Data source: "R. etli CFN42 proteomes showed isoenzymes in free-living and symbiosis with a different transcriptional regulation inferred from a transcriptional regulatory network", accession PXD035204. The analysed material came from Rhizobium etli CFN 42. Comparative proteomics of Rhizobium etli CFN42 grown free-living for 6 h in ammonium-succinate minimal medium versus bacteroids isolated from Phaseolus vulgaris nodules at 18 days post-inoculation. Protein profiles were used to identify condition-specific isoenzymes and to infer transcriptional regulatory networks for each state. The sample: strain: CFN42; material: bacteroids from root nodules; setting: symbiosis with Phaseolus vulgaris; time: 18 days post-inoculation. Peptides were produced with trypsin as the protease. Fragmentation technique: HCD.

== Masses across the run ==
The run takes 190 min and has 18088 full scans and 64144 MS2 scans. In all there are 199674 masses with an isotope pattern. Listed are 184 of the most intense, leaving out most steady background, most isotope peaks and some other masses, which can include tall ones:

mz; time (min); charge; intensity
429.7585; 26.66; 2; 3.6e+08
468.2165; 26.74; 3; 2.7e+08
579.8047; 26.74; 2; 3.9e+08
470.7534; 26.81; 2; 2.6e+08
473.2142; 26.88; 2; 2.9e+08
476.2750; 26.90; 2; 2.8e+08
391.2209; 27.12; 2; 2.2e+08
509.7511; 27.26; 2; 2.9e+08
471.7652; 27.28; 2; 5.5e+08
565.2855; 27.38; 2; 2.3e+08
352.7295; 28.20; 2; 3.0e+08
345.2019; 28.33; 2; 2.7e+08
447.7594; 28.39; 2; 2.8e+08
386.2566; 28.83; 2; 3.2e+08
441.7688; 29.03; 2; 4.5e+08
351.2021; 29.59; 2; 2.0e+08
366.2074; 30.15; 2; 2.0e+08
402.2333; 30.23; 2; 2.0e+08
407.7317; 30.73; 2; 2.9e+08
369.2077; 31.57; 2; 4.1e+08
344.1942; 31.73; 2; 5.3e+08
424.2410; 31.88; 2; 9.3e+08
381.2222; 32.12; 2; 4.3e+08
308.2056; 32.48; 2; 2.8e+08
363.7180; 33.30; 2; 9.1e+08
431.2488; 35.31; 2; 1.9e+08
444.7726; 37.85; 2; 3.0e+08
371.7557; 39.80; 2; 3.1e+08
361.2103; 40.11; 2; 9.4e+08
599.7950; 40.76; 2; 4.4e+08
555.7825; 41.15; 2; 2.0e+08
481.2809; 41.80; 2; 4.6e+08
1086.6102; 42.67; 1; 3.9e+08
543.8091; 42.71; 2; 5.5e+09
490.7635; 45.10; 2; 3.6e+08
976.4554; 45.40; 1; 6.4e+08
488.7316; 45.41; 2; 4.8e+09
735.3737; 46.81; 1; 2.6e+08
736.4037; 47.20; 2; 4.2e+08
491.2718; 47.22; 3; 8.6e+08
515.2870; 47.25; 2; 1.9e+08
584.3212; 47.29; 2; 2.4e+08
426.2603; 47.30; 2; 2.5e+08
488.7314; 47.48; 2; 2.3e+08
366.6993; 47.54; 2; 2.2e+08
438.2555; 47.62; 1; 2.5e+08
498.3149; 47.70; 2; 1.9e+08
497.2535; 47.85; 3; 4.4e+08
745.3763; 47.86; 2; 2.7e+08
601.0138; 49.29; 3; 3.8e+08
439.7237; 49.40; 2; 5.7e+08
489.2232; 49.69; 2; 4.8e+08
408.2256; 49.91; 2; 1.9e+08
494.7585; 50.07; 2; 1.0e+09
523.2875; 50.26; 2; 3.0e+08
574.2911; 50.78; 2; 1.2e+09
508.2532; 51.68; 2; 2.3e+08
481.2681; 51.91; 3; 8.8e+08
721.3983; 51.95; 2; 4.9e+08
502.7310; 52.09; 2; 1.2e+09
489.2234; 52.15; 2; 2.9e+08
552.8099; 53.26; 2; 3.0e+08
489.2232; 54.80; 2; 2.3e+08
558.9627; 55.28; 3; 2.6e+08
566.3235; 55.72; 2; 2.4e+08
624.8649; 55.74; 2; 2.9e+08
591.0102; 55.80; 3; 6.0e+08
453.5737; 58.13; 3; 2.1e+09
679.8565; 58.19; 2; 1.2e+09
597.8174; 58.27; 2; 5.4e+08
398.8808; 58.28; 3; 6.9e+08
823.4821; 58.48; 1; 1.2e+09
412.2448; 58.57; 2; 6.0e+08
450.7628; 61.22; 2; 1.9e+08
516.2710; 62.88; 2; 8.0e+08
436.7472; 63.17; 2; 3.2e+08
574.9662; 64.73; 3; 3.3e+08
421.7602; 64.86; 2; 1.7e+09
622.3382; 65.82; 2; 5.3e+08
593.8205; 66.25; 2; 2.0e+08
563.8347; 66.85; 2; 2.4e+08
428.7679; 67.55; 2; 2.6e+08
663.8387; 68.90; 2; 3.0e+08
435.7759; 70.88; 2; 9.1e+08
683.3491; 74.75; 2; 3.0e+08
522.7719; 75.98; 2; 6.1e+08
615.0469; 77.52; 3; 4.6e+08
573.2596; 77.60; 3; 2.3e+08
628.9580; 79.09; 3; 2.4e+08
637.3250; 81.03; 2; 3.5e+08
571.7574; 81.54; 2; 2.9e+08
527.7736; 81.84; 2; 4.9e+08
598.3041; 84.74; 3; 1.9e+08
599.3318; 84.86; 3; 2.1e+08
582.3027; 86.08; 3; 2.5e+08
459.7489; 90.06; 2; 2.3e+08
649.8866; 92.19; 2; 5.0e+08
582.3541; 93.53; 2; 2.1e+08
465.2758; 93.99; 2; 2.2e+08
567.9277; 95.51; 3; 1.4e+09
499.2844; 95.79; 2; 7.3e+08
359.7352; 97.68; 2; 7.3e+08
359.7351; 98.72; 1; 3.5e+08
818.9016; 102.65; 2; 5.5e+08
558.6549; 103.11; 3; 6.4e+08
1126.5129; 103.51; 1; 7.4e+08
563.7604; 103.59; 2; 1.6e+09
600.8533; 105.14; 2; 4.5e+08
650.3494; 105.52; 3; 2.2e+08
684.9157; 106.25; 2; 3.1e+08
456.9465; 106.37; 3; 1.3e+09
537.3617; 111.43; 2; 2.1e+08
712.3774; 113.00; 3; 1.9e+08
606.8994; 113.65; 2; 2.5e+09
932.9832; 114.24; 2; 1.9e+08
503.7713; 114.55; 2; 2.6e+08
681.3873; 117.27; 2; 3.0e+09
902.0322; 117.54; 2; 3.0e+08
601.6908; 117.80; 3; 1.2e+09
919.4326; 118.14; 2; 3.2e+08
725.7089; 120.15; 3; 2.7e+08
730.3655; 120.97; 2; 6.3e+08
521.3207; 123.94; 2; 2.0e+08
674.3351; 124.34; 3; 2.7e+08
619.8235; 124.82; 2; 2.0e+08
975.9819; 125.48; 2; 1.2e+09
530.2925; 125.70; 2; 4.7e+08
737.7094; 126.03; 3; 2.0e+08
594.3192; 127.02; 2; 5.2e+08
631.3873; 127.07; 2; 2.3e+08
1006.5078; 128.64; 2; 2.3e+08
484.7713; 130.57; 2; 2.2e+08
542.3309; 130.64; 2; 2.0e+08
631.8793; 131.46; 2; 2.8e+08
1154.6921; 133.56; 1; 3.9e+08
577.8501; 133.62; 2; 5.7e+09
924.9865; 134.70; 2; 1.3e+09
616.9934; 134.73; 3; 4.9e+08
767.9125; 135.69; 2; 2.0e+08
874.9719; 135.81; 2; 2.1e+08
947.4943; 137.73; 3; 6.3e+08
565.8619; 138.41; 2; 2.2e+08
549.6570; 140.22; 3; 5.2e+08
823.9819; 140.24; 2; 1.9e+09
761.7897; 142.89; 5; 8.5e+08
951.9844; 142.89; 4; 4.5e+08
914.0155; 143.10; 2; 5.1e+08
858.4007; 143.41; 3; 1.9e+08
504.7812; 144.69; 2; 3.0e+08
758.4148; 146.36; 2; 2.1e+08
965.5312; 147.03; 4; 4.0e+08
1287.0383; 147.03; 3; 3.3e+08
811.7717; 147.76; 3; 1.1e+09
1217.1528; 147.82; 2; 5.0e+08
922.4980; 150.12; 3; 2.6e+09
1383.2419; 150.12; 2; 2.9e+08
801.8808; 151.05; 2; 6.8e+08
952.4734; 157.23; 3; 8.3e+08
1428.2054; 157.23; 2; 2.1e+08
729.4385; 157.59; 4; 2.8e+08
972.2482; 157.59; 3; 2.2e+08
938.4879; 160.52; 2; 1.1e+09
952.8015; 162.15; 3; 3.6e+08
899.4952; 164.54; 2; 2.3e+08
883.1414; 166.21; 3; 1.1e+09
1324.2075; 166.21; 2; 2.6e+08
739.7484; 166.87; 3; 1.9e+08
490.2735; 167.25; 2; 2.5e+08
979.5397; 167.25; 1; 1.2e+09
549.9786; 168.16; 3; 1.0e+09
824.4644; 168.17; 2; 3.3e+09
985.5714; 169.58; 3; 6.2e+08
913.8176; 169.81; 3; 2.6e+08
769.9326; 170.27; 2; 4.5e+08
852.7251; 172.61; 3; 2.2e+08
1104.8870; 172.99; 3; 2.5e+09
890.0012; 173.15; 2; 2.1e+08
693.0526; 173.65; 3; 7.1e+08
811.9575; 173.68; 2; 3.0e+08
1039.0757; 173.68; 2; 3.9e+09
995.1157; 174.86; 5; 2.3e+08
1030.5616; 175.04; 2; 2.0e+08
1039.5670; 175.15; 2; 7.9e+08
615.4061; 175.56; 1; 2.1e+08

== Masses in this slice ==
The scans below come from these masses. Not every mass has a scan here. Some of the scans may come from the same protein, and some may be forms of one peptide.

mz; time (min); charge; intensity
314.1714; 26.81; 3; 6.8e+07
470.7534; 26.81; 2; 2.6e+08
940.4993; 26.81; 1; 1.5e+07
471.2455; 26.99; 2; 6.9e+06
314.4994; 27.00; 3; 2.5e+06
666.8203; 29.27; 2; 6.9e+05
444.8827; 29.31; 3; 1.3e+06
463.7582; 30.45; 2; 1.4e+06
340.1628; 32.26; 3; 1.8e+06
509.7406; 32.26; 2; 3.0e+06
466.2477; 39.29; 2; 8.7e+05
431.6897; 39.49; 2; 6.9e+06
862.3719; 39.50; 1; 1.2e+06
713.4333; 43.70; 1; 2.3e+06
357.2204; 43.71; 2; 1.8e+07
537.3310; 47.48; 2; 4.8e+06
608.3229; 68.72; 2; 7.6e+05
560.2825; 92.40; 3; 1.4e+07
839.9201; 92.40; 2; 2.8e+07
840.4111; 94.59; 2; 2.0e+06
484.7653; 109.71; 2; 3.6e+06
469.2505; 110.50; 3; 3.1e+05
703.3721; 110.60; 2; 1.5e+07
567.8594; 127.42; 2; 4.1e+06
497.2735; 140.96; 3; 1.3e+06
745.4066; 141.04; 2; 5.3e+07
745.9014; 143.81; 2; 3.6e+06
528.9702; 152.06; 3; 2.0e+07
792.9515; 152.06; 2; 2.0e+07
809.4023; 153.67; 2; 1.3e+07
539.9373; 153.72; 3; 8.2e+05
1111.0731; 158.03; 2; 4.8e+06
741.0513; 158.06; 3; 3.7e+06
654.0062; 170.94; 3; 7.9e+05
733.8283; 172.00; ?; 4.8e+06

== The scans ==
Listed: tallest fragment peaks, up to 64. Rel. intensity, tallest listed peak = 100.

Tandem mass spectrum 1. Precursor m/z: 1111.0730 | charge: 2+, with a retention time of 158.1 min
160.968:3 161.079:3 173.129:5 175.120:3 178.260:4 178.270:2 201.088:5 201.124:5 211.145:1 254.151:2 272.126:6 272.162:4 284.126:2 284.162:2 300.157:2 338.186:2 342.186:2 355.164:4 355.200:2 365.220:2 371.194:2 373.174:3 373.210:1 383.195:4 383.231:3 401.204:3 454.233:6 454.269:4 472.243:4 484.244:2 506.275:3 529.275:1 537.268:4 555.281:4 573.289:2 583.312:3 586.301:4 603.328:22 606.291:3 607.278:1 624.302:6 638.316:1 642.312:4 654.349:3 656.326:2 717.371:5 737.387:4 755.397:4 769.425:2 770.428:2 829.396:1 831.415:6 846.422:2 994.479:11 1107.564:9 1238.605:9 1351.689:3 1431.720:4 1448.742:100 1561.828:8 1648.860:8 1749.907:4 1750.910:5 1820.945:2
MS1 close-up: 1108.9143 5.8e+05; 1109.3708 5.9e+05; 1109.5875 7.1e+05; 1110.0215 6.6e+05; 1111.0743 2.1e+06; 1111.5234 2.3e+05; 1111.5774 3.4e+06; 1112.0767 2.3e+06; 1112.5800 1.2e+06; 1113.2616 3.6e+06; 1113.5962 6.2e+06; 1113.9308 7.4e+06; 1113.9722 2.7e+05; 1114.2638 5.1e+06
Matched peaks:
y1	175.120
y2	338.186
y4	506.275
y5	603.328
y6	717.371
y7	831.415
y8	994.479
y9	1107.564
y10	1238.605
y11	1351.689
y12	1448.742
y13	1561.828
y14	1648.860
y15	1749.907
y16	1820.945
b2	201.124
b3	272.162
b4	401.204
b5	472.243
b6	573.289
y5-NH3	586.301
y12-NH3	1431.720
b3-H2O	254.151
b4-H2O	383.195
b5-H2O	454.233
b6-H2O	555.281
b7-H2O	642.312
b8-H2O	755.397
a2	173.129
a4	373.210
internal-AE	201.088
internal-LP	211.145
internal-AEA	272.126
internal-VAE	300.157
internal-PIM	342.186
internal-VAEA	371.194
internal-AEAT	373.174
y15 isotope	1750.910
Match: TVAEATSLPIMLYNNPPAYR 99%
Protein: Probable dihydrodipicolinate synthetase protein (RHE_PC00042, Q2K187)

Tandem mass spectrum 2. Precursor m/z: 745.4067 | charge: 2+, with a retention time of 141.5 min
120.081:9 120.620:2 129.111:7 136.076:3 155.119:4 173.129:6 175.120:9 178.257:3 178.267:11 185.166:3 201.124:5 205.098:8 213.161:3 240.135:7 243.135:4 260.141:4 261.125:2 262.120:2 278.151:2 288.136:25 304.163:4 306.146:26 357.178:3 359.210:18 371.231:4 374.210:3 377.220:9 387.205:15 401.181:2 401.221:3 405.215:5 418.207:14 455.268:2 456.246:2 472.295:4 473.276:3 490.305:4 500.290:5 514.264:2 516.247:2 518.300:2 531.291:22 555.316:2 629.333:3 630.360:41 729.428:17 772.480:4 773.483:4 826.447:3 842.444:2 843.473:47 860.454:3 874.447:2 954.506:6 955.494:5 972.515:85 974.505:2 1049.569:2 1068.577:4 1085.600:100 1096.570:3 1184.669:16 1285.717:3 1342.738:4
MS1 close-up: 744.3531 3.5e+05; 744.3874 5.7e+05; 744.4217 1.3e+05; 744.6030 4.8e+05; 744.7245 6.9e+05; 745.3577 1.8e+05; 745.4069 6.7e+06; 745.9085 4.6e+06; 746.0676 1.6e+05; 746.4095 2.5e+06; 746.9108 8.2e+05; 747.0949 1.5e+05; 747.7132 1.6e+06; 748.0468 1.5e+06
Matched peaks:
y1	175.120
y2	304.163
y3	418.207
y4	531.291
y5	630.360
y6	729.428
y7	843.473
y8	972.515
y9	1085.600
y10	1184.669
y11	1285.717
y12	1342.738
b2	205.098
b3	306.146
b4	405.215
b5	518.300
b8	860.454
y3-NH3	401.181
y4-NH3	514.264
y7-NH3	826.447
y8-H2O	954.506
y8-NH3	955.494
y9-NH3	1068.577
b3-H2O	288.136
b4-H2O	387.205
b5-H2O	500.290
b6-H2O	629.333
b8-H2O	842.444
a3	278.151
a4	377.220
a5	490.305
internal-TV-CO	173.129
internal-VL-CO	185.166
internal-TV	201.124
internal-VL	213.161
internal-LE	243.135
internal-LEN	357.178
internal-GTVL	371.231
internal-VLEN	456.246
imm(F)	120.081
Match: FGTVLENVVLNER 99%
Protein: Phosphoenolpyruvate carboxykinase (ATP) (pckA, Q2KE66)

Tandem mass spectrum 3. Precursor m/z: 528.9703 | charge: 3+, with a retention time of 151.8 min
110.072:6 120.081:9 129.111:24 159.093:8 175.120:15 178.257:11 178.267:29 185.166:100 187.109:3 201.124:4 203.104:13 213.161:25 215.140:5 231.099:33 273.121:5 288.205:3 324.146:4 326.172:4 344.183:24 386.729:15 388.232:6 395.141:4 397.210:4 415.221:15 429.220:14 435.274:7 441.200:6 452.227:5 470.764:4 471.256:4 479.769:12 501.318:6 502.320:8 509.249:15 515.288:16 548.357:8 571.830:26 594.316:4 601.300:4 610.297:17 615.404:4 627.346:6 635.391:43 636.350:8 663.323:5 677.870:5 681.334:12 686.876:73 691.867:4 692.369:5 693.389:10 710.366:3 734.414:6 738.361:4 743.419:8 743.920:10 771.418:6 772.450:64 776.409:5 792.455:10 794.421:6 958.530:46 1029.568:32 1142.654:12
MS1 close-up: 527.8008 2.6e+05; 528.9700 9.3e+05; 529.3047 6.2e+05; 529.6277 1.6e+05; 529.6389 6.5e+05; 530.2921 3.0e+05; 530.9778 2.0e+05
Matched peaks:
y1	175.120
y2	288.205
y3	435.274
y4	548.357
y5	635.391
y6	772.450
y6²⁺	386.729
y7	958.530
y7²⁺	479.769
y8	1029.568
y8²⁺	515.288
y9	1142.654
y9²⁺	571.830
y10²⁺	636.350
y11²⁺	686.876
y12²⁺	743.419
b2	213.161
y7-H2O²⁺	470.764
y7-NH3²⁺	471.256
y10-H2O²⁺	627.346
y11-H2O²⁺	677.870
y12-H2O²⁺	734.414
a2	185.166
internal-SL	201.124
internal-TE-CO	203.104
internal-IT	215.140
internal-TE	231.099
internal-WH	324.146
internal-ITE-H2O	326.172
internal-ITE	344.183
internal-TELA	415.221
imm(H)	110.072
imm(F)	120.081
imm(W)	159.093
y12²⁺ isotope	743.920
Match: VITELAWHSLFIR 99%
Protein: Phosphoenolpyruvate carboxykinase (ATP) (pckA, Q2KE66)

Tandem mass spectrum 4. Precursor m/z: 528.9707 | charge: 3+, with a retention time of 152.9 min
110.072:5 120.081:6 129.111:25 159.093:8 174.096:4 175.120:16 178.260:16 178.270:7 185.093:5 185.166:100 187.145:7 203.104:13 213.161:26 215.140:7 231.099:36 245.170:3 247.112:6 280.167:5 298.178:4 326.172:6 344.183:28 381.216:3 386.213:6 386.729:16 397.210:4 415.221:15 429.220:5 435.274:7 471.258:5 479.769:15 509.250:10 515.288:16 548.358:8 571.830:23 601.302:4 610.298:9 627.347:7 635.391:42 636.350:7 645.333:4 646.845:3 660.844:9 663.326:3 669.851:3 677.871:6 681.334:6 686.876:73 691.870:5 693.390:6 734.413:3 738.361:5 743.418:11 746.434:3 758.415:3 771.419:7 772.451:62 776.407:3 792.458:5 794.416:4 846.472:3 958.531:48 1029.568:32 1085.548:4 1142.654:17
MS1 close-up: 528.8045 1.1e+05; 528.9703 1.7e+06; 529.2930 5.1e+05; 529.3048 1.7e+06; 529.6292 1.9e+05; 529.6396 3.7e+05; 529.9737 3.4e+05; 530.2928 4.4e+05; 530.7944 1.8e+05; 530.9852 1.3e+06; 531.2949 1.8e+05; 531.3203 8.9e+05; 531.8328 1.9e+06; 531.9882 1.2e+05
The same precursor as scan 3. Recurring here: that scan's y7²⁺, y8, y8²⁺, y9, y9²⁺, y10²⁺, y11²⁺ and y12²⁺.
Matched peaks:
y1	175.120
y3	435.274
y4	548.358
y5	635.391
y6	772.451
y6²⁺	386.729
y7	958.531
y7²⁺	479.769
y8	1029.568
y8²⁺	515.288
y9	1142.654
y9²⁺	571.830
y10²⁺	636.350
y11²⁺	686.876
y12²⁺	743.418
b2	213.161
y7-NH3²⁺	471.258
y10-H2O²⁺	627.347
y11-H2O²⁺	677.871
y12-H2O²⁺	734.413
a2	185.166
internal-IT-CO	187.145
internal-TE-CO	203.104
internal-IT	215.140
internal-TE	231.099
internal-ITE-H2O	326.172
internal-ITE	344.183
internal-TELA	415.221
imm(H)	110.072
imm(F)	120.081
imm(W)	159.093
Match: VITELAWHSLFIR 99%
Protein: Phosphoenolpyruvate carboxykinase (ATP) (pckA, Q2KE66)

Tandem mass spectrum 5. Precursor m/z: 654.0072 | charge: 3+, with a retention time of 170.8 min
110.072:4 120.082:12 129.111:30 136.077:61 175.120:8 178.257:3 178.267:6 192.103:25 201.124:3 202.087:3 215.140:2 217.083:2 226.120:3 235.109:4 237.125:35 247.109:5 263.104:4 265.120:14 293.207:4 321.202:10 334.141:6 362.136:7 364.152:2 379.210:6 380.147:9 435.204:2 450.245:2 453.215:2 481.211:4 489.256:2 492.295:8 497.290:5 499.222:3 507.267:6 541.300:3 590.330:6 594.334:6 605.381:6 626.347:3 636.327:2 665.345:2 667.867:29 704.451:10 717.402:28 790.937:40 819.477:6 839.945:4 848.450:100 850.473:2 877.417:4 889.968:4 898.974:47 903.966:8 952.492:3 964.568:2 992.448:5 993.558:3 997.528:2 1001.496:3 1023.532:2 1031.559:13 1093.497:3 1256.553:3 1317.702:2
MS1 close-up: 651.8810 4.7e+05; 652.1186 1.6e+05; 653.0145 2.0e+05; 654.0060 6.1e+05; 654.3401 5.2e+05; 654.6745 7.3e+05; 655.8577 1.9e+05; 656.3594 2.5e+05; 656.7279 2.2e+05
Matched peaks:
y1	175.120
y3	379.210
y4	492.295
y5	605.381
y6	704.451
y7	819.477
y9	1031.559
y10²⁺	594.334
y11²⁺	667.867
y12²⁺	717.402
y13²⁺	790.937
y14²⁺	848.450
y15²⁺	898.974
b2	265.120
b3	380.147
y11-NH3	1317.702
y14-NH3²⁺	839.945
y15-H2O²⁺	889.968
b2-H2O	247.109
b3-H2O	362.136
a2	237.125
internal-TD	217.083
internal-DF-CO	235.109
internal-DF	263.104
internal-TDF	364.152
imm(F)	120.082
imm(Y)	136.077
Match: YTDFVFRPDDVLLFGR 99%
Protein: tRNA (cytidine(34)-2'-O)-methyltransferase (trmL, Q2K5S6)

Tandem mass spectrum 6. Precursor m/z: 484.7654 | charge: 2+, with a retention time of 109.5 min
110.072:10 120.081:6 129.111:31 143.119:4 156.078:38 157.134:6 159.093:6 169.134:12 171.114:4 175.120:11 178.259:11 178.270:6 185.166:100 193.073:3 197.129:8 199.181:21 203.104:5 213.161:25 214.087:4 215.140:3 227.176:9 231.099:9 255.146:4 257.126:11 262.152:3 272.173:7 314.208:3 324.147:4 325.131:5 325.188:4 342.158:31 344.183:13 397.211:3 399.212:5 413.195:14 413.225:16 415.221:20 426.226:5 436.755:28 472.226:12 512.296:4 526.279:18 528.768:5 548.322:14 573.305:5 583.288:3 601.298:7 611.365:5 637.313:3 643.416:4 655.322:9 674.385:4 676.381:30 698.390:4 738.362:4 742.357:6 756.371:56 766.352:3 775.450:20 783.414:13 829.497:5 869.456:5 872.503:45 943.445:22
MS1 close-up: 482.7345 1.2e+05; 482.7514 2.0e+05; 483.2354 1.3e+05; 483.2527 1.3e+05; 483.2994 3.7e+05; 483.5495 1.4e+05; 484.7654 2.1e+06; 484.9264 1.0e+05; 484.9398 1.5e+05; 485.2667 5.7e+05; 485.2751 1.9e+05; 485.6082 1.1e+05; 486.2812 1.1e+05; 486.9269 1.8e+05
Against scan 3, the neutral mass is about 616.37 Da lighter. Recurring here: that scan's b2. Shifted by that mass: scan 3's y6 to 156.078 (y1 here), y7 to 342.158 (y2 here), y8 to 413.195 (y3 here), y9 to 526.279 (y4 here).
Matched peaks:
y1	156.078
y2	342.158
y3	413.195
y4	526.279
y5	655.322
y6	756.371
y7	869.456
b2	213.161
b3	314.208
y2-H2O	324.147
y5-H2O	637.313
y6-H2O	738.362
y7-H2O²⁺	426.226
a2	185.166
internal-IT-H2O	197.129
internal-TE-CO	203.104
internal-IT	215.140
internal-TE	231.099
internal-ITE	344.183
internal-TELA	415.221
imm(H)	110.072
imm(W)	159.093
Match: VITELAWH 99%
Protein: Phosphoenolpyruvate carboxykinase (ATP) (pckA, Q2KE66)

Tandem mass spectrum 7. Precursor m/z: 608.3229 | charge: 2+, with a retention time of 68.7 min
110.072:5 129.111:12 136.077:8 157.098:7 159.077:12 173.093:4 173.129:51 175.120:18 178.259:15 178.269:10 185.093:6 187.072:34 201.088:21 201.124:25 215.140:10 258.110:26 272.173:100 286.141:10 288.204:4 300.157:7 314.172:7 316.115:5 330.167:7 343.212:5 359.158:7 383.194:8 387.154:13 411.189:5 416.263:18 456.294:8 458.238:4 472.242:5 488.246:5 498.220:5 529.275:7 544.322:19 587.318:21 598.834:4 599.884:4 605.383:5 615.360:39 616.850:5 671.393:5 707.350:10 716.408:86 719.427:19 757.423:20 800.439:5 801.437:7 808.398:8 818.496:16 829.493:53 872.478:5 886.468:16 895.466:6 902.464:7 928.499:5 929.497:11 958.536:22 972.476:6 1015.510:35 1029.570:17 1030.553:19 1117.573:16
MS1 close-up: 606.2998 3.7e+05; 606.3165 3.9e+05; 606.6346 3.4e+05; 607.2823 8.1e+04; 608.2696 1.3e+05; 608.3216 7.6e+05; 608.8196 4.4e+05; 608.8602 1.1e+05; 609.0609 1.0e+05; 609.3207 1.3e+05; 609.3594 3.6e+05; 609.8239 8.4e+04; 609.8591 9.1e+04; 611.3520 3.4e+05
Matched peaks:
y1	175.120
y2	288.204
y4	416.263
y5	544.322
y6	615.360
y7	716.408
y8	829.493
y9	958.536
y10	1029.570
b2	187.072
b3	258.110
b4	387.154
a2	159.077
a4	359.158
internal-AEL	314.172
Match: GEAELTAQGALR 99%
Protein: Phosphoenolpyruvate carboxykinase (ATP) (pckA, Q2KE66)

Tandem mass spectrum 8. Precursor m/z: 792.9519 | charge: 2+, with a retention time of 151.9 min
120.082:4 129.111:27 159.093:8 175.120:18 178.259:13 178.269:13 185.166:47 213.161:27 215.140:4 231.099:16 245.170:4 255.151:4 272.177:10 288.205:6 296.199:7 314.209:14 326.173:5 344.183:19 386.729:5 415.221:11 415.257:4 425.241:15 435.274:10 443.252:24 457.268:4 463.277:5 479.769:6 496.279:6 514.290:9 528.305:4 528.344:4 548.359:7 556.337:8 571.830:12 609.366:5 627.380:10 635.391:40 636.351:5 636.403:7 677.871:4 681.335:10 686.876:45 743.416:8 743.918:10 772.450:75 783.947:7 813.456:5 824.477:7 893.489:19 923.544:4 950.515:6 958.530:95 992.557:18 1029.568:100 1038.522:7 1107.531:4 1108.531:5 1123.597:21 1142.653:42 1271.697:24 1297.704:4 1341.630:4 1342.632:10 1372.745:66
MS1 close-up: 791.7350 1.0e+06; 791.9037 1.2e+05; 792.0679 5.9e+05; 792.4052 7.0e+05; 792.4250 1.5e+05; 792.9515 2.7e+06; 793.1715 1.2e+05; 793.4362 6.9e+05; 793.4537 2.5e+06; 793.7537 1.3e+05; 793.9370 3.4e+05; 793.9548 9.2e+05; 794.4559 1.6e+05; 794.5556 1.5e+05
Same neutral mass as scan 3, in a different charge state and at about the same time. Recurring here: scan 3's y7, y7²⁺, y8, y9, y9²⁺, y10²⁺, y11²⁺ and y12²⁺.
Matched peaks:
y1	175.120
y2	288.205
y3	435.274
y4	548.359
y5	635.391
y6	772.450
y6²⁺	386.729
y7	958.530
y7²⁺	479.769
y8	1029.568
y9	1142.653
y9²⁺	571.830
y10	1271.697
y10²⁺	636.351
y11	1372.745
y11²⁺	686.876
y12²⁺	743.416
b2	213.161
b3	314.209
b4	443.252
b5	556.337
b6	627.380
b7	813.456
b8	950.515
b11	1297.704
y11-H2O²⁺	677.871
b3-H2O	296.199
b4-H2O	425.241
b6-H2O	609.366
a2	185.166
a4	415.257
a5	528.344
parent-H2O²⁺	783.947
internal-IT	215.140
internal-TE	231.099
internal-ITE-H2O	326.173
internal-ITE	344.183
internal-TELA	415.221
internal-ITEL	457.268
imm(F)	120.082
imm(W)	159.093
y12²⁺ isotope	743.918
Match: VITELAWHSLFIR 99%
Protein: Phosphoenolpyruvate carboxykinase (ATP) (pckA, Q2KE66)

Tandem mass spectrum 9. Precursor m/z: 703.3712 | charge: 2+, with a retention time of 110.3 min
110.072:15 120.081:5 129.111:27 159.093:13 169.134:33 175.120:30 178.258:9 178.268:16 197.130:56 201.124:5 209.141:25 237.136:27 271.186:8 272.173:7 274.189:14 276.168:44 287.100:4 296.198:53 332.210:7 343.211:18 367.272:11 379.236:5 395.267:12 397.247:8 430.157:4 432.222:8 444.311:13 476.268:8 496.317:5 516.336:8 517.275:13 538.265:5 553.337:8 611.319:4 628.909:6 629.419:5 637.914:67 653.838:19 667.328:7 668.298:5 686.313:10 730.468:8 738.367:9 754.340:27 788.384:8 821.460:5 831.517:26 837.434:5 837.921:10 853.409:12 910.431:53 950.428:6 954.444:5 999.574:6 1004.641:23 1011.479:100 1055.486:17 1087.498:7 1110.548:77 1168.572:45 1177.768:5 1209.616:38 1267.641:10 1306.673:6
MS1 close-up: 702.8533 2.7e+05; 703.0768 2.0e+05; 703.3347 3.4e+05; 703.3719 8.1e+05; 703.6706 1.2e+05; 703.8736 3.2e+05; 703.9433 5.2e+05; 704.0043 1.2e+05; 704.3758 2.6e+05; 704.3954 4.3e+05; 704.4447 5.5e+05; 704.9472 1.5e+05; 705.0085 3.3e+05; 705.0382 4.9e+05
Matched peaks:
y1	175.120
y2	276.168
y4	538.265
y6	754.340
y7	853.409
y8	910.431
y9	1011.479
y10	1110.548
y11	1209.616
y12	1306.673
y12²⁺	653.838
b2	197.130
b3	296.198
b4	395.267
b5	496.317
b6	553.337
a2	169.134
a4	367.272
internal-VT	201.124
internal-PVVT	397.247
imm(F)	120.081
Match: VPVVTGVSEFDTR 99%
Protein: Probable dihydrodipicolinate synthetase protein (RHE_PC00042, Q2K187)

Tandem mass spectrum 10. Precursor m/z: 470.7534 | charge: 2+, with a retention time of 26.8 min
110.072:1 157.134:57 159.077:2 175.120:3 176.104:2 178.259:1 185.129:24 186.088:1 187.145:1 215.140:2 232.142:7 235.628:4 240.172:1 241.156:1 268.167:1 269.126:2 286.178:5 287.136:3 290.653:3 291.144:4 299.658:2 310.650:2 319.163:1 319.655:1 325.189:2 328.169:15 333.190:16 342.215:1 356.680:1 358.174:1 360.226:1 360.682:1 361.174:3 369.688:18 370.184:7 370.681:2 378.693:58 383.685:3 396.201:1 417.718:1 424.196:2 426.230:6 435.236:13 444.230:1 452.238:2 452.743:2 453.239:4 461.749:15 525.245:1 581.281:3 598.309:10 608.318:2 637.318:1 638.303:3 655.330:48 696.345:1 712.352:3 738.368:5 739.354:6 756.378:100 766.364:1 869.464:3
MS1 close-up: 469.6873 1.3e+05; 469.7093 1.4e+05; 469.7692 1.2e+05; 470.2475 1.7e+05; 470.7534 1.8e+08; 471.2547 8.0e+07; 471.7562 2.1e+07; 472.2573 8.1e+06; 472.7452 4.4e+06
Matched peaks:
y1	175.120
y2	232.142
y3	333.190
y4²⁺	235.628
y5	598.309
y5²⁺	299.658
y6	655.330
y6²⁺	328.169
y7	756.378
y7²⁺	378.693
y8	869.464
y8²⁺	435.236
b2	185.129
b3	286.178
b6	608.318
y4-H2O	452.238
y5-NH3	581.281
y5-H2O²⁺	290.653
y5-NH3²⁺	291.144
y6-H2O	637.318
y6-NH3	638.303
y6-H2O²⁺	319.163
y6-NH3²⁺	319.655
y7-H2O	738.368
y7-NH3	739.354
y7-H2O²⁺	369.688
y7-NH3²⁺	370.184
y8-H2O²⁺	426.230
b3-H2O	268.167
b4-H2O	325.189
a2	157.134
parent-H2O²⁺	461.749
internal-TG	159.077
internal-GQ	186.088
internal-LT-CO	187.145
internal-LT	215.140
internal-TGQ-H2O	269.126
internal-TGQ	287.136
internal-TGQH	424.196
imm(H)	110.072
Match: ALTGQHTGR 99%
Protein: Phosphoenolpyruvate carboxykinase (ATP) (pckA, Q2KE66)

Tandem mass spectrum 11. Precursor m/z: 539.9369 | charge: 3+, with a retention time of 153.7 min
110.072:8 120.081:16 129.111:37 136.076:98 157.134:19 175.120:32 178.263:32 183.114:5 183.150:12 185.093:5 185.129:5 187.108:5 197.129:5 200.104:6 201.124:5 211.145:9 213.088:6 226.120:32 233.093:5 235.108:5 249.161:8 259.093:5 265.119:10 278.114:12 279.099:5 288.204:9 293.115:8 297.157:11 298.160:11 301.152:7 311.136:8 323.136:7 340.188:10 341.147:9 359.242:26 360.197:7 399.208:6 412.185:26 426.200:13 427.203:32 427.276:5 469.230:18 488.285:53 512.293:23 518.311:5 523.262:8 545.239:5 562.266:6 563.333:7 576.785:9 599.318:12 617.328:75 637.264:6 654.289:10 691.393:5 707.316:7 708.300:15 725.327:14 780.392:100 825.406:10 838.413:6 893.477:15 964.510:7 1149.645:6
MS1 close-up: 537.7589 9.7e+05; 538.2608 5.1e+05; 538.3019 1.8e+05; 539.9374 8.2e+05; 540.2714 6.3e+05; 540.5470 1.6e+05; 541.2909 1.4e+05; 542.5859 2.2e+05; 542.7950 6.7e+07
Matched peaks:
y1	175.120
y2	288.204
y3	359.242
y4	488.285
y5	617.328
y6	780.392
y7	893.477
y8	964.510
b2	278.114
b6	654.289
b7	725.327
b8	838.413
y5-H2O	599.318
b6-NH3	637.264
b7-H2O	707.316
b7-NH3	708.300
internal-AL-CO	157.134
internal-AL	185.129
internal-FS	235.108
internal-EE	259.093
internal-YE-CO	265.119
internal-YE	293.115
internal-SAAA	301.152
imm(F)	120.081
imm(Y)	136.076
Match: YNFSAAALYEEAIR 99%
Protein: Phosphoenolpyruvate carboxykinase (ATP) (pckA, Q2KE66)

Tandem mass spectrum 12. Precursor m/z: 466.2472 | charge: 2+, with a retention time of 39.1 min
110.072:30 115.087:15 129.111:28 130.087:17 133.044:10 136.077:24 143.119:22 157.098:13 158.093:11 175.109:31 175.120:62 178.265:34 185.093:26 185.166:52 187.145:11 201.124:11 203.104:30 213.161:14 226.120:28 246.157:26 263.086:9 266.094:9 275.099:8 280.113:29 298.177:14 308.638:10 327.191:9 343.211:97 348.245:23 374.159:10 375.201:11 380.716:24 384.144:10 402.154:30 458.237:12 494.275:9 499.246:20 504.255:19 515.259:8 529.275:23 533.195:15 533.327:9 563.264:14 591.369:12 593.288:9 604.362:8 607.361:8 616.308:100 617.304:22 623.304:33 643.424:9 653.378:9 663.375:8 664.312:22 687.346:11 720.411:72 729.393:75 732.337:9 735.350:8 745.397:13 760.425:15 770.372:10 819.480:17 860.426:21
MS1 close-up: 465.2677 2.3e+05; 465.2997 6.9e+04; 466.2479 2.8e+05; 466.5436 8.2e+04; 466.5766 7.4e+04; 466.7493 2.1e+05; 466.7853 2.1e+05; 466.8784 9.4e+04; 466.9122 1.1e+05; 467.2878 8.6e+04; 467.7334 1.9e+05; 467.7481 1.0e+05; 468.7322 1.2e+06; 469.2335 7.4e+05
Matched peaks:
y1	175.120
y2	246.157
y3	343.211
y4	458.237
y5	529.275
y6	616.308
y7	729.393
b2	203.104
y1-NH3	158.093
b2-H2O	185.093
b3-H2O	298.177
a2	175.109
Match: TTLSADPAR 99%
Protein: Phosphoenolpyruvate carboxykinase (ATP) (pckA, Q2KE66)

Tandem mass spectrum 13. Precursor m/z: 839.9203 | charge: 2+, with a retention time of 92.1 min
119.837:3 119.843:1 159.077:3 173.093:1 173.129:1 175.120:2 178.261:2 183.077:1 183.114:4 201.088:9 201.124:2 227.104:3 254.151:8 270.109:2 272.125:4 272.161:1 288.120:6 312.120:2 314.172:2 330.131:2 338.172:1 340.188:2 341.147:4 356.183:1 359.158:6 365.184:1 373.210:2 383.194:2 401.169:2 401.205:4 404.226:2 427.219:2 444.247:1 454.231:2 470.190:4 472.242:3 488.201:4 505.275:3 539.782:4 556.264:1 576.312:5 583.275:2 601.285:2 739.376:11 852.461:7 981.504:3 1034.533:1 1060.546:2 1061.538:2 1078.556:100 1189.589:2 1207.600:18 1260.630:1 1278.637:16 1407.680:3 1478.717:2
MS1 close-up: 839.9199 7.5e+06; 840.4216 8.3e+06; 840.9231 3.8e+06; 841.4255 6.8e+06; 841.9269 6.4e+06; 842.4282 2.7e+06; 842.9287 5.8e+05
Matched peaks:
y1	175.120
y3	404.226
y4	505.275
y5	576.312
y6	739.376
y7	852.461
y8	981.504
y9	1078.556
y9²⁺	539.782
y10	1207.600
y11	1278.637
y12	1407.680
y13	1478.717
b2	201.124
b3	272.161
b4	401.205
b5	472.242
b6	601.285
y9-H2O	1060.546
y9-NH3	1061.538
y10-H2O	1189.589
y11-H2O	1260.630
b2-H2O	183.114
b3-H2O	254.151
b4-H2O	383.194
b5-H2O	454.231
b6-H2O	583.275
a2	173.129
a4	373.210
a5	444.247
internal-SA	159.077
internal-AT	173.093
internal-AE-H2O	183.077
internal-AE	201.088
internal-EP	227.104
internal-SAE-H2O	270.109
internal-AEA	272.125
internal-SAE	288.120
internal-EAE-H2O	312.120
internal-EAE	330.131
internal-PEI	340.188
internal-SAEA	359.158
internal-AEAE	401.169
Match: LSAEAEPEIYATTQR 99%
Protein: Phosphoenolpyruvate carboxykinase (ATP) (pckA, Q2KE66)

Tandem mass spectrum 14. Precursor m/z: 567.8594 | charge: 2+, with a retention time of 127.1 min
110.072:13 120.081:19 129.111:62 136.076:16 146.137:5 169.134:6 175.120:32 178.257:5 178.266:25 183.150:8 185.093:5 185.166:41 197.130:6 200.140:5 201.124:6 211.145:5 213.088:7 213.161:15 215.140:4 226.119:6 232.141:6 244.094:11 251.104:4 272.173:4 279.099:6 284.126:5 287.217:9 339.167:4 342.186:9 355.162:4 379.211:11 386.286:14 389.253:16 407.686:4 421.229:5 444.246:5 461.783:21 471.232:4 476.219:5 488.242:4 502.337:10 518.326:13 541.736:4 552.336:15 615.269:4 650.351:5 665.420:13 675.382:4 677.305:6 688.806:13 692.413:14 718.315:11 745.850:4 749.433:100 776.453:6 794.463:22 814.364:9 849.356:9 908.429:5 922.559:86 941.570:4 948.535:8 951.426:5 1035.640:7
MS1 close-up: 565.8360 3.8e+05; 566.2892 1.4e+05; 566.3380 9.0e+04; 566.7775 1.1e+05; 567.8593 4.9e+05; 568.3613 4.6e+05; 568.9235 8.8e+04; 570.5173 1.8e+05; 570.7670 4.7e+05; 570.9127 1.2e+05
Matched peaks: none made
Match: unidentified

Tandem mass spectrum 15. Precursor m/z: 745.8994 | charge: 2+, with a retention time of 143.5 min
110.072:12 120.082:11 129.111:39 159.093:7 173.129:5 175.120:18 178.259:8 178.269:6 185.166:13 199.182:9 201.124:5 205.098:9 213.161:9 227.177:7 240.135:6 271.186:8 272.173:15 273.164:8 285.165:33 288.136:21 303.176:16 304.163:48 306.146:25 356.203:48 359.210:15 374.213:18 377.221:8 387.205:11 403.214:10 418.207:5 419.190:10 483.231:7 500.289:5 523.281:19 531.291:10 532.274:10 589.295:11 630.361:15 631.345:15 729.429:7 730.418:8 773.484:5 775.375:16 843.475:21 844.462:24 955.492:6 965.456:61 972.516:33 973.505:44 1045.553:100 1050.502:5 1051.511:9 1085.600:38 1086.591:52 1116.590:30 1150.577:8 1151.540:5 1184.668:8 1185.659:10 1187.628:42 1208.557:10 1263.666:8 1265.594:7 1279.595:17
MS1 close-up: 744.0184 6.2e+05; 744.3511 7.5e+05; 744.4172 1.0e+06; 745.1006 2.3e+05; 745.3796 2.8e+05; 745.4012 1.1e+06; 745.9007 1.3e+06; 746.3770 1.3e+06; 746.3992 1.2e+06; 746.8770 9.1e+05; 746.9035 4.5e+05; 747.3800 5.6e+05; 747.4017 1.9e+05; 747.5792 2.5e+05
Relative to scan 2, this peptide measures about 0.99 Da heavier. The peaks in common include that scan's b2, b3, y1 and y2. Shifted by that mass: that scan's y3 to 419.190, y4 to 532.274, y5 to 631.345, y6 to 730.418, y7 to 844.462.
Matched peaks:
y1	175.120
y2	304.163
y3	419.190
y4	532.274
y5	631.345
y6	730.418
y7	844.462
y8	973.505
y9	1086.591
y10	1185.659
b2	205.098
b3	306.146
b11	1187.628
y8-H2O	955.492
b3-H2O	288.136
b4-H2O	387.205
b5-H2O	500.289
imm(F)	120.082
Match: FGTVLENVVLN(deam)ER 70% / FGTVLEN(deam)VVLNER 25%
Protein: Phosphoenolpyruvate carboxykinase (ATP) (pckA, Q2KE66)

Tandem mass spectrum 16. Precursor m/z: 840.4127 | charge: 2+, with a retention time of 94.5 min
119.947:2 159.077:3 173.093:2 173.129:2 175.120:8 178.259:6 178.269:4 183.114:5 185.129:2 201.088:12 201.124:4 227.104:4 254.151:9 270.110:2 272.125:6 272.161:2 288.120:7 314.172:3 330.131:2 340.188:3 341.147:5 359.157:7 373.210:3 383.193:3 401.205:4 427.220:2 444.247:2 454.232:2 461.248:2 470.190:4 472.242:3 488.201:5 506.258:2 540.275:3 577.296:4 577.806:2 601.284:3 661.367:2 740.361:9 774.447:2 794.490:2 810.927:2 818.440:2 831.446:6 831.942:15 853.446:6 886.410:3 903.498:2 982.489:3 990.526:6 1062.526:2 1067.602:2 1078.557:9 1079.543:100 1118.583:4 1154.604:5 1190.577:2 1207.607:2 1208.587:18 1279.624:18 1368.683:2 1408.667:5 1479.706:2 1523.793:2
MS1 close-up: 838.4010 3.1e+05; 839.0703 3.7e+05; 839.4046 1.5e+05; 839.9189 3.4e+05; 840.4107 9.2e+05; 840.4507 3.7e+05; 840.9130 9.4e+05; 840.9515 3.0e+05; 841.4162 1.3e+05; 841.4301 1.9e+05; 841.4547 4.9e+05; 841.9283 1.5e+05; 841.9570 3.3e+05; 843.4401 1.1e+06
Relative to scan 13, this peptide measures about 0.98 Da heavier. The peaks in common include scan 13's b2, b3, b4, b5, b6 and y1. Shifted by that mass: that scan's y4 to 506.258, y5 to 577.296, y6 to 740.361, y7 to 853.446, y8 to 982.489.
Matched peaks:
y1	175.120
y4	506.258
y5	577.296
y6	740.361
y7	853.446
y8	982.489
y9	1079.543
y9²⁺	540.275
y10	1208.587
y11	1279.624
y12	1408.667
y13	1479.706
b2	201.124
b3	272.161
b4	401.205
b5	472.242
b6	601.284
y10-H2O	1190.577
b2-H2O	183.114
b3-H2O	254.151
b4-H2O	383.193
b5-H2O	454.232
a2	173.129
a4	373.210
a5	444.247
internal-SA	159.077
internal-AT	173.093
internal-AE	201.088
internal-EP	227.104
internal-SAE-H2O	270.110
internal-AEA	272.125
internal-SAE	288.120
internal-EAE	330.131
internal-PEI	340.188
internal-SAEA	359.157
Match: LSAEAEPEIYATTQ(deam)R 95%
Protein: Phosphoenolpyruvate carboxykinase (ATP) (pckA, Q2KE66)

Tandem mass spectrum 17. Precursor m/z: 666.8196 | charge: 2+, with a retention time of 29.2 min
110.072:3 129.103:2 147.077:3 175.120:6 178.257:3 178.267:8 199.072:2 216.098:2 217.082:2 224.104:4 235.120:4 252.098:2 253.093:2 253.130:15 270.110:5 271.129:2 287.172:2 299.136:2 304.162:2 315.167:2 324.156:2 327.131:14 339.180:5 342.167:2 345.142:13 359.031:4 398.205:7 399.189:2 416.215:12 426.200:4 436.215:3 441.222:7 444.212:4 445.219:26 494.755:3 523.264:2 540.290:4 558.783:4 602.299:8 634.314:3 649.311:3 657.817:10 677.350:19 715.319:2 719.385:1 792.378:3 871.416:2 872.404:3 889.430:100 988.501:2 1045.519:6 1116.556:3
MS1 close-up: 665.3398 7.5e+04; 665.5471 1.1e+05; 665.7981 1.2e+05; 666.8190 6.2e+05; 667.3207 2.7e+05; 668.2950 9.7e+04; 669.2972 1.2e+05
Matched peaks:
y1	175.120
y2	304.162
y3	441.222
y4	540.290
y5	677.350
y6	792.378
y7	889.430
y7²⁺	445.219
y8	988.501
y8²⁺	494.755
y9	1045.519
y9²⁺	523.264
y10	1116.556
y10²⁺	558.783
y11²⁺	602.299
b2	217.082
b4	345.142
b5	444.212
y7-H2O	871.416
y7-NH3	872.404
y7-H2O²⁺	436.215
b2-H2O	199.072
b3-H2O	270.110
b4-H2O	327.131
b5-H2O	426.200
a5	416.215
parent-H2O²⁺	657.817
internal-SAG	216.098
internal-DH	253.093
internal-SAGV	315.167
internal-PDHVHE	715.319
imm(H)	110.072
Match: ESAGVPDHVHER 99%
Protein: tRNA (cytidine(34)-2'-O)-methyltransferase (trmL, Q2K5S6)

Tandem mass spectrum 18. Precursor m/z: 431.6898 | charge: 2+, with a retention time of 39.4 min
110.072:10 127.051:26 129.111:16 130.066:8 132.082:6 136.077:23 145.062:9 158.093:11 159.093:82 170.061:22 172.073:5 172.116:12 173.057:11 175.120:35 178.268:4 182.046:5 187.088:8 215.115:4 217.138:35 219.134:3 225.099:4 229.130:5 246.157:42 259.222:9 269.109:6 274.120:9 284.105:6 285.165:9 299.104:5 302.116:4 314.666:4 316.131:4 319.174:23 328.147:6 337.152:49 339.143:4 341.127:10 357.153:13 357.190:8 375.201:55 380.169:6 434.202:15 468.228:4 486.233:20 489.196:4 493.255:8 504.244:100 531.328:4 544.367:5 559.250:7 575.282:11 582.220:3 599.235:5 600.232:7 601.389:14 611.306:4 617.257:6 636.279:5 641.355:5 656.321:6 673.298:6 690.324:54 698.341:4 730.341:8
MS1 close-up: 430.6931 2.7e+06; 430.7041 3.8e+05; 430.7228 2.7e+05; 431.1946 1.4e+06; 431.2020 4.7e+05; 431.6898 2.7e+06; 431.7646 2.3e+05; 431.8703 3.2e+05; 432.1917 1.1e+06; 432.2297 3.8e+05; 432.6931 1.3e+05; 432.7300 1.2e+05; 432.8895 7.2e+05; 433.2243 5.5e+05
Matched peaks:
y1	175.120
y2	246.157
y3	375.201
y4	504.244
y5	690.324
b2	173.057
y1-NH3	158.093
y2-NH3	229.130
y3-H2O	357.190
y4-H2O	486.233
y5-NH3	673.298
y5-NH3²⁺	337.152
b3-H2O	341.127
a2	145.062
internal-DW-CO	274.120
internal-DW	302.116
internal-WE	316.131
imm(W)	159.093
Match: GDWEEAR 99%
Protein: Probable dihydrodipicolinate synthetase protein (RHE_PC00042, Q2K187)

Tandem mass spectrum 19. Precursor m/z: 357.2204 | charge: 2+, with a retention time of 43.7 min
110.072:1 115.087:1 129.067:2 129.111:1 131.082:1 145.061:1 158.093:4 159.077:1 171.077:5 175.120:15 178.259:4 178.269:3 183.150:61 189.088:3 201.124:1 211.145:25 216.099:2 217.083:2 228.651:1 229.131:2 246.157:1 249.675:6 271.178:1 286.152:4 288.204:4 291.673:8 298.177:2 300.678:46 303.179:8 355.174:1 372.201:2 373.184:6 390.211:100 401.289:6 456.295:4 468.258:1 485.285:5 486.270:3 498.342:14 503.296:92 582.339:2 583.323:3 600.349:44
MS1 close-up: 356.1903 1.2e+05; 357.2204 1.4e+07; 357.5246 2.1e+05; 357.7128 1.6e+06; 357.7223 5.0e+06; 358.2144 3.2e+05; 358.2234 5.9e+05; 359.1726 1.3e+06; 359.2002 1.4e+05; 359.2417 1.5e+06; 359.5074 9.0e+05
Matched peaks:
y1	175.120
y2	246.157
y3	303.179
y4	390.211
y5	503.296
y6	600.349
y6²⁺	300.678
b2	211.145
y1-NH3	158.093
y2-NH3	229.131
y3-NH3	286.152
y4-H2O	372.201
y4-NH3	373.184
y5-H2O	485.285
y5-NH3	486.270
y6-H2O	582.339
y6-NH3	583.323
y6-H2O²⁺	291.673
a2	183.150
internal-GA	129.067
internal-SG	145.061
internal-LS	201.124
internal-SGA	216.099
internal-PLS	298.177
Match: LPLSGAR 99%
Protein: Probable dihydrodipicolinate synthetase protein (RHE_PC00042, Q2K187)

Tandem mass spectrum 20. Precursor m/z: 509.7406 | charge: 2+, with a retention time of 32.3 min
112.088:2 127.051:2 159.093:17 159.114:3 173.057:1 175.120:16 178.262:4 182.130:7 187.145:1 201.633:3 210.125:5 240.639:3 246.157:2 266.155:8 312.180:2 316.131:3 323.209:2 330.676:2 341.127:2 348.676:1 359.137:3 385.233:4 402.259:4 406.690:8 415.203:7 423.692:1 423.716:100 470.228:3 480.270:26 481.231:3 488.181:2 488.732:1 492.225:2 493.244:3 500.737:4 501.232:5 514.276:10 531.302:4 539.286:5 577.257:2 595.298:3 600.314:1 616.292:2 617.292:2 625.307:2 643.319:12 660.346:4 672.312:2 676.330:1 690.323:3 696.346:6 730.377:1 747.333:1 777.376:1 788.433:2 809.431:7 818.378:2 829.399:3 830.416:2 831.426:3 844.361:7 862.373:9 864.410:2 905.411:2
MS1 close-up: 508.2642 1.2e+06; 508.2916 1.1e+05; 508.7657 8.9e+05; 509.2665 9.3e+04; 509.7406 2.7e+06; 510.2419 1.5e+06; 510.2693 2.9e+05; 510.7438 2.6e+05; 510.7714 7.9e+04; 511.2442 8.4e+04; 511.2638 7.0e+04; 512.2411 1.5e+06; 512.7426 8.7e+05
Relative to scan 18, the neutral mass is about 156.10 Da heavier. Recurring here: that scan's b2 and y1. Moved by the same mass: scan 18's y2 to 402.259 (y3 here), y3 to 531.302 (y4 here), y4 to 660.346 (y5 here).
Matched peaks:
y1	175.120
y3	402.259
y4	531.302
y4²⁺	266.155
y5	660.346
y5²⁺	330.676
y6²⁺	423.716
y7²⁺	481.231
b2	173.057
b3	359.137
b4	488.181
b7	844.361
y3-NH3	385.233
y4-NH3	514.276
y5-NH3	643.319
y6-NH3	829.399
y6-NH3²⁺	415.203
b3-H2O	341.127
parent-H2O²⁺	500.737
parent-NH3²⁺	501.232
internal-WE	316.131
imm(R-NH3)	112.088
imm(W)	159.093
Match: GDWEEARR 99%
Protein: Probable dihydrodipicolinate synthetase protein (RHE_PC00042, Q2K187)

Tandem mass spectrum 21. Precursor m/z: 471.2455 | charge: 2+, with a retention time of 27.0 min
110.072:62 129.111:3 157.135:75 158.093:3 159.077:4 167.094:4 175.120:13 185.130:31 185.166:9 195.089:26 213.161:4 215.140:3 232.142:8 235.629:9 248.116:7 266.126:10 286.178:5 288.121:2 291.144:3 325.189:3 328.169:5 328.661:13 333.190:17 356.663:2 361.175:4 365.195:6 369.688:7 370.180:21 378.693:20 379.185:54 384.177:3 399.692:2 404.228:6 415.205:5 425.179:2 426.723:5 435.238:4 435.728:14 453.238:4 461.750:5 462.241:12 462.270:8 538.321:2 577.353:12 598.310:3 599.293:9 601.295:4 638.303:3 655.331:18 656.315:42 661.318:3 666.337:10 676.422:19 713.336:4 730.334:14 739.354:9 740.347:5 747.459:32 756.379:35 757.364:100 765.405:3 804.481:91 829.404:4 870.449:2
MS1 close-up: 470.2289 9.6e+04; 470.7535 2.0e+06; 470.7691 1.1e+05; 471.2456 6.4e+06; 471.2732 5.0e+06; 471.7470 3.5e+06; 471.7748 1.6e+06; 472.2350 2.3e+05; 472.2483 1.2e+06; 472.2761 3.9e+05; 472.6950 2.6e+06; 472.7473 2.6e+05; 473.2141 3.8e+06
Against scan 10, the neutral mass is about 0.98 Da heavier. The peaks in common include scan 10's b2, b3, y1, y2, y3 and y4²⁺. Shifted by that mass, divided by the ion's charge: scan 10's y5 to 599.293, y6 to 656.315, y6²⁺ to 328.661, y7 to 757.364, y7²⁺ to 379.185.
Matched peaks:
y1	175.120
y2	232.142
y3	333.190
y4²⁺	235.629
y5	599.293
y6	656.315
y6²⁺	328.661
y7	757.364
y7²⁺	379.185
y8	870.449
y8²⁺	435.728
b2	185.130
b3	286.178
y1-NH3	158.093
y5-H2O²⁺	291.144
y6-H2O	638.303
y7-H2O	739.354
y7-H2O²⁺	370.180
y8-H2O²⁺	426.723
b4-H2O	325.189
a2	157.135
parent-H2O²⁺	462.241
internal-TG	159.077
internal-LT	215.140
internal-TGQ(deam)	288.121
internal-TGQ(deam)H	425.179
imm(H)	110.072
Match: ALTGQ(deam)HTGR 99%
Protein: Phosphoenolpyruvate carboxykinase (ATP) (pckA, Q2KE66)

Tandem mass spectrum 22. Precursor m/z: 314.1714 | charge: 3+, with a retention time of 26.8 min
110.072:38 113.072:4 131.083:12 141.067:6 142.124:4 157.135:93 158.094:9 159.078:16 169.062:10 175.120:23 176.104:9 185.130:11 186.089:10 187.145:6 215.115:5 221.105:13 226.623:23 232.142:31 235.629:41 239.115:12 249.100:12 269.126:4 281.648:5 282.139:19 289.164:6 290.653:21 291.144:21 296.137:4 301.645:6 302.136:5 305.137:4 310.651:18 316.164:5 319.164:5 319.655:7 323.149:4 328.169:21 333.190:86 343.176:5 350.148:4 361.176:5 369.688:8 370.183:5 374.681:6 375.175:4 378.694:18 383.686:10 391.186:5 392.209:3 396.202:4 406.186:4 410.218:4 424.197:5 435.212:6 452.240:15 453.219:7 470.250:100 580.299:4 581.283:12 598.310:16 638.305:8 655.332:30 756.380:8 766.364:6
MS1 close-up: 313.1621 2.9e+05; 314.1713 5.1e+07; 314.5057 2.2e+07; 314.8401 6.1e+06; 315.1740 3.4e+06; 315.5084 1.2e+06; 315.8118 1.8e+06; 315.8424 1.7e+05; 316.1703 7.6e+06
Same neutral mass as scan 10, at another charge and at about the same time. Recurring here: that scan's y2, y3, y4²⁺, y5, y6, y6²⁺, y7 and y7²⁺.
Matched peaks:
y1	175.120
y2	232.142
y3	333.190
y4	470.250
y4²⁺	235.629
y5	598.310
y6	655.332
y6²⁺	328.169
y7	756.380
y7²⁺	378.694
b2	185.130
y1-NH3	158.094
y2-NH3	215.115
y3-NH3	316.164
y4-H2O	452.240
y4-NH3	453.219
y4-H2O²⁺	226.623
y5-H2O	580.299
y5-NH3	581.283
y5-H2O²⁺	290.653
y5-NH3²⁺	291.144
y6-NH3	638.305
y6-H2O²⁺	319.164
y6-NH3²⁺	319.655
y7-H2O²⁺	369.688
y7-NH3²⁺	370.183
a2	157.135
internal-TG-CO	131.083
internal-TG-H2O	141.067
internal-TG	159.078
internal-GQ	186.089
internal-HT-H2O	221.105
internal-HT	239.115
internal-HTG	296.137
internal-GQH	323.149
internal-TGQH	424.197
imm(H)	110.072
Match: ALTGQHTGR 99%
Protein: Phosphoenolpyruvate carboxykinase (ATP) (pckA, Q2KE66)

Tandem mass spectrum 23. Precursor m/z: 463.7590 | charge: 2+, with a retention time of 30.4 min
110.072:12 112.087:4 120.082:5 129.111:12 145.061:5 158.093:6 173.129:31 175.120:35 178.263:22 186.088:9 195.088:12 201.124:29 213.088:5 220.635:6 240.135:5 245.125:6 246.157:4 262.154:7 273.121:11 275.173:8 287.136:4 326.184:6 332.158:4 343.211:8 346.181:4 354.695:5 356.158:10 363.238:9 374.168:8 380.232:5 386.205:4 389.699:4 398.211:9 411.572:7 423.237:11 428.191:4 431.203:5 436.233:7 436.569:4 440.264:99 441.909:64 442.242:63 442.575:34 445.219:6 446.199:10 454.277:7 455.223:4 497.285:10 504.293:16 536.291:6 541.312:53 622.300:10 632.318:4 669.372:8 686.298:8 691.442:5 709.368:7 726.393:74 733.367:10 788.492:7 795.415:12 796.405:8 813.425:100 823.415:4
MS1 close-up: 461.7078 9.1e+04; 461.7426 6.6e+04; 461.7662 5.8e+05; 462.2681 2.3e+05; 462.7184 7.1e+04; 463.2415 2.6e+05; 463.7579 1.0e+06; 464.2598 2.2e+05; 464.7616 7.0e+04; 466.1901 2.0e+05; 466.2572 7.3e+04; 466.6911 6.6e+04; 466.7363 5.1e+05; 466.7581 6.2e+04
Matched peaks:
y1	175.120
y2	246.157
y3	343.211
y4	440.264
y4²⁺	220.635
y5	541.312
y6	669.372
y7	726.393
y8	813.425
b2	201.124
b4	386.205
y1-NH3	158.093
y3-NH3	326.184
y4-NH3	423.237
y5-H2O²⁺	262.154
y7-NH3	709.368
y7-H2O²⁺	354.695
y8-H2O	795.415
y8-NH3	796.405
y8-H2O²⁺	398.211
b3-H2O	240.135
a2	173.129
internal-SG	145.061
internal-GQ	186.088
internal-SGQ	273.121
internal-GQT	287.136
internal-SGQT	374.168
imm(R-NH3)	112.087
Match: ISGQTPPAR 99%
Protein: Hypothetical conserved protein (RHE_CH01260, Q2KAS1)

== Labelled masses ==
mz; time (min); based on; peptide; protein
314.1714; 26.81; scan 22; ALTGQHTGR; pckA
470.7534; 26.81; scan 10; ALTGQHTGR; pckA
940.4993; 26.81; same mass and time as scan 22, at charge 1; ALTGQHTGR; pckA
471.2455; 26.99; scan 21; ALTGQ(deam)HTGR; pckA
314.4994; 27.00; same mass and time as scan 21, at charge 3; ALTGQ(deam)HTGR; pckA
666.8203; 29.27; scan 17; ESAGVPDHVHER; trmL
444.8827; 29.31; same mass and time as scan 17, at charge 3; ESAGVPDHVHER; trmL
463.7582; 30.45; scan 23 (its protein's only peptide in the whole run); ISGQTPPAR; Hypothetical conserved protein (Q2KAS1) (rests on one peptide)
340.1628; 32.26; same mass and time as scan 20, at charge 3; GDWEEARR; Probable dihydrodipicolinate synthetase protein (Q2K187)
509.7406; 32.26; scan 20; GDWEEARR; Probable dihydrodipicolinate synthetase protein (Q2K187)
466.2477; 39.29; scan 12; TTLSADPAR; pckA
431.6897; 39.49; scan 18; GDWEEAR; Probable dihydrodipicolinate synthetase protein (Q2K187)
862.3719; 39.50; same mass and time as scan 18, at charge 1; GDWEEAR; Probable dihydrodipicolinate synthetase protein (Q2K187)
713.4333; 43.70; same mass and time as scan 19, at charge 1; LPLSGAR; Probable dihydrodipicolinate synthetase protein (Q2K187)
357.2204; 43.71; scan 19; LPLSGAR; Probable dihydrodipicolinate synthetase protein (Q2K187)
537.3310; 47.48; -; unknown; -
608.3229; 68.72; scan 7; GEAELTAQGALR; pckA
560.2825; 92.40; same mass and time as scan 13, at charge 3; LSAEAEPEIYATTQR; pckA
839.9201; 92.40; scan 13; LSAEAEPEIYATTQR; pckA
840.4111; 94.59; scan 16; LSAEAEPEIYATTQ(deam)R; pckA
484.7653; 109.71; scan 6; VITELAWH; pckA
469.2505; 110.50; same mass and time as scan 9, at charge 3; VPVVTGVSEFDTR; Probable dihydrodipicolinate synthetase protein (Q2K187)
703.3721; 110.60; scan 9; VPVVTGVSEFDTR; Probable dihydrodipicolinate synthetase protein (Q2K187)
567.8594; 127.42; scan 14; unknown; -
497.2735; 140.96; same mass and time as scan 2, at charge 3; FGTVLENVVLNER; pckA
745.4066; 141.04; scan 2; FGTVLENVVLNER; pckA
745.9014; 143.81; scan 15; FGTVLENVVLN(deam)ER (site uncertain); pckA
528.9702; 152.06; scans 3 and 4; VITELAWHSLFIR; pckA
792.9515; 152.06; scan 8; VITELAWHSLFIR; pckA
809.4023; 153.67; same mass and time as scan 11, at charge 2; YNFSAAALYEEAIR; pckA
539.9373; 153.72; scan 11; YNFSAAALYEEAIR; pckA
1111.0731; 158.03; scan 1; TVAEATSLPIMLYNNPPAYR; Probable dihydrodipicolinate synthetase protein (Q2K187)
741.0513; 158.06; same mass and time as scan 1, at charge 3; TVAEATSLPIMLYNNPPAYR; Probable dihydrodipicolinate synthetase protein (Q2K187)
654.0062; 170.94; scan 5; YTDFVFRPDDVLLFGR; trmL
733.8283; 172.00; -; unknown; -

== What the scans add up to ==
- Scans 1, 9, 18, 19 and 20: 5 peptides of Probable dihydrodipicolinate synthetase protein (RHE_PC00042, Q2K187). These scans cover residues 74-86, 124-143, 227-234 and 274-280 of its 303 residues.
- Scans 2, 3, 4, 6, 7, 8, 10, 11, 12, 13, 15, 16, 21 and 22: 8 peptides of Phosphoenolpyruvate carboxykinase (ATP) (pckA, Q2KE66). These scans cover residues 26-39, 41-61, 126-138, 243-251 and 280-307 of its 536 residues.
- Scans 5 and 17: 2 peptides of tRNA (cytidine(34)-2'-O)-methyltransferase (trmL, Q2K5S6). These scans cover residues 90-117 of its 153 residues.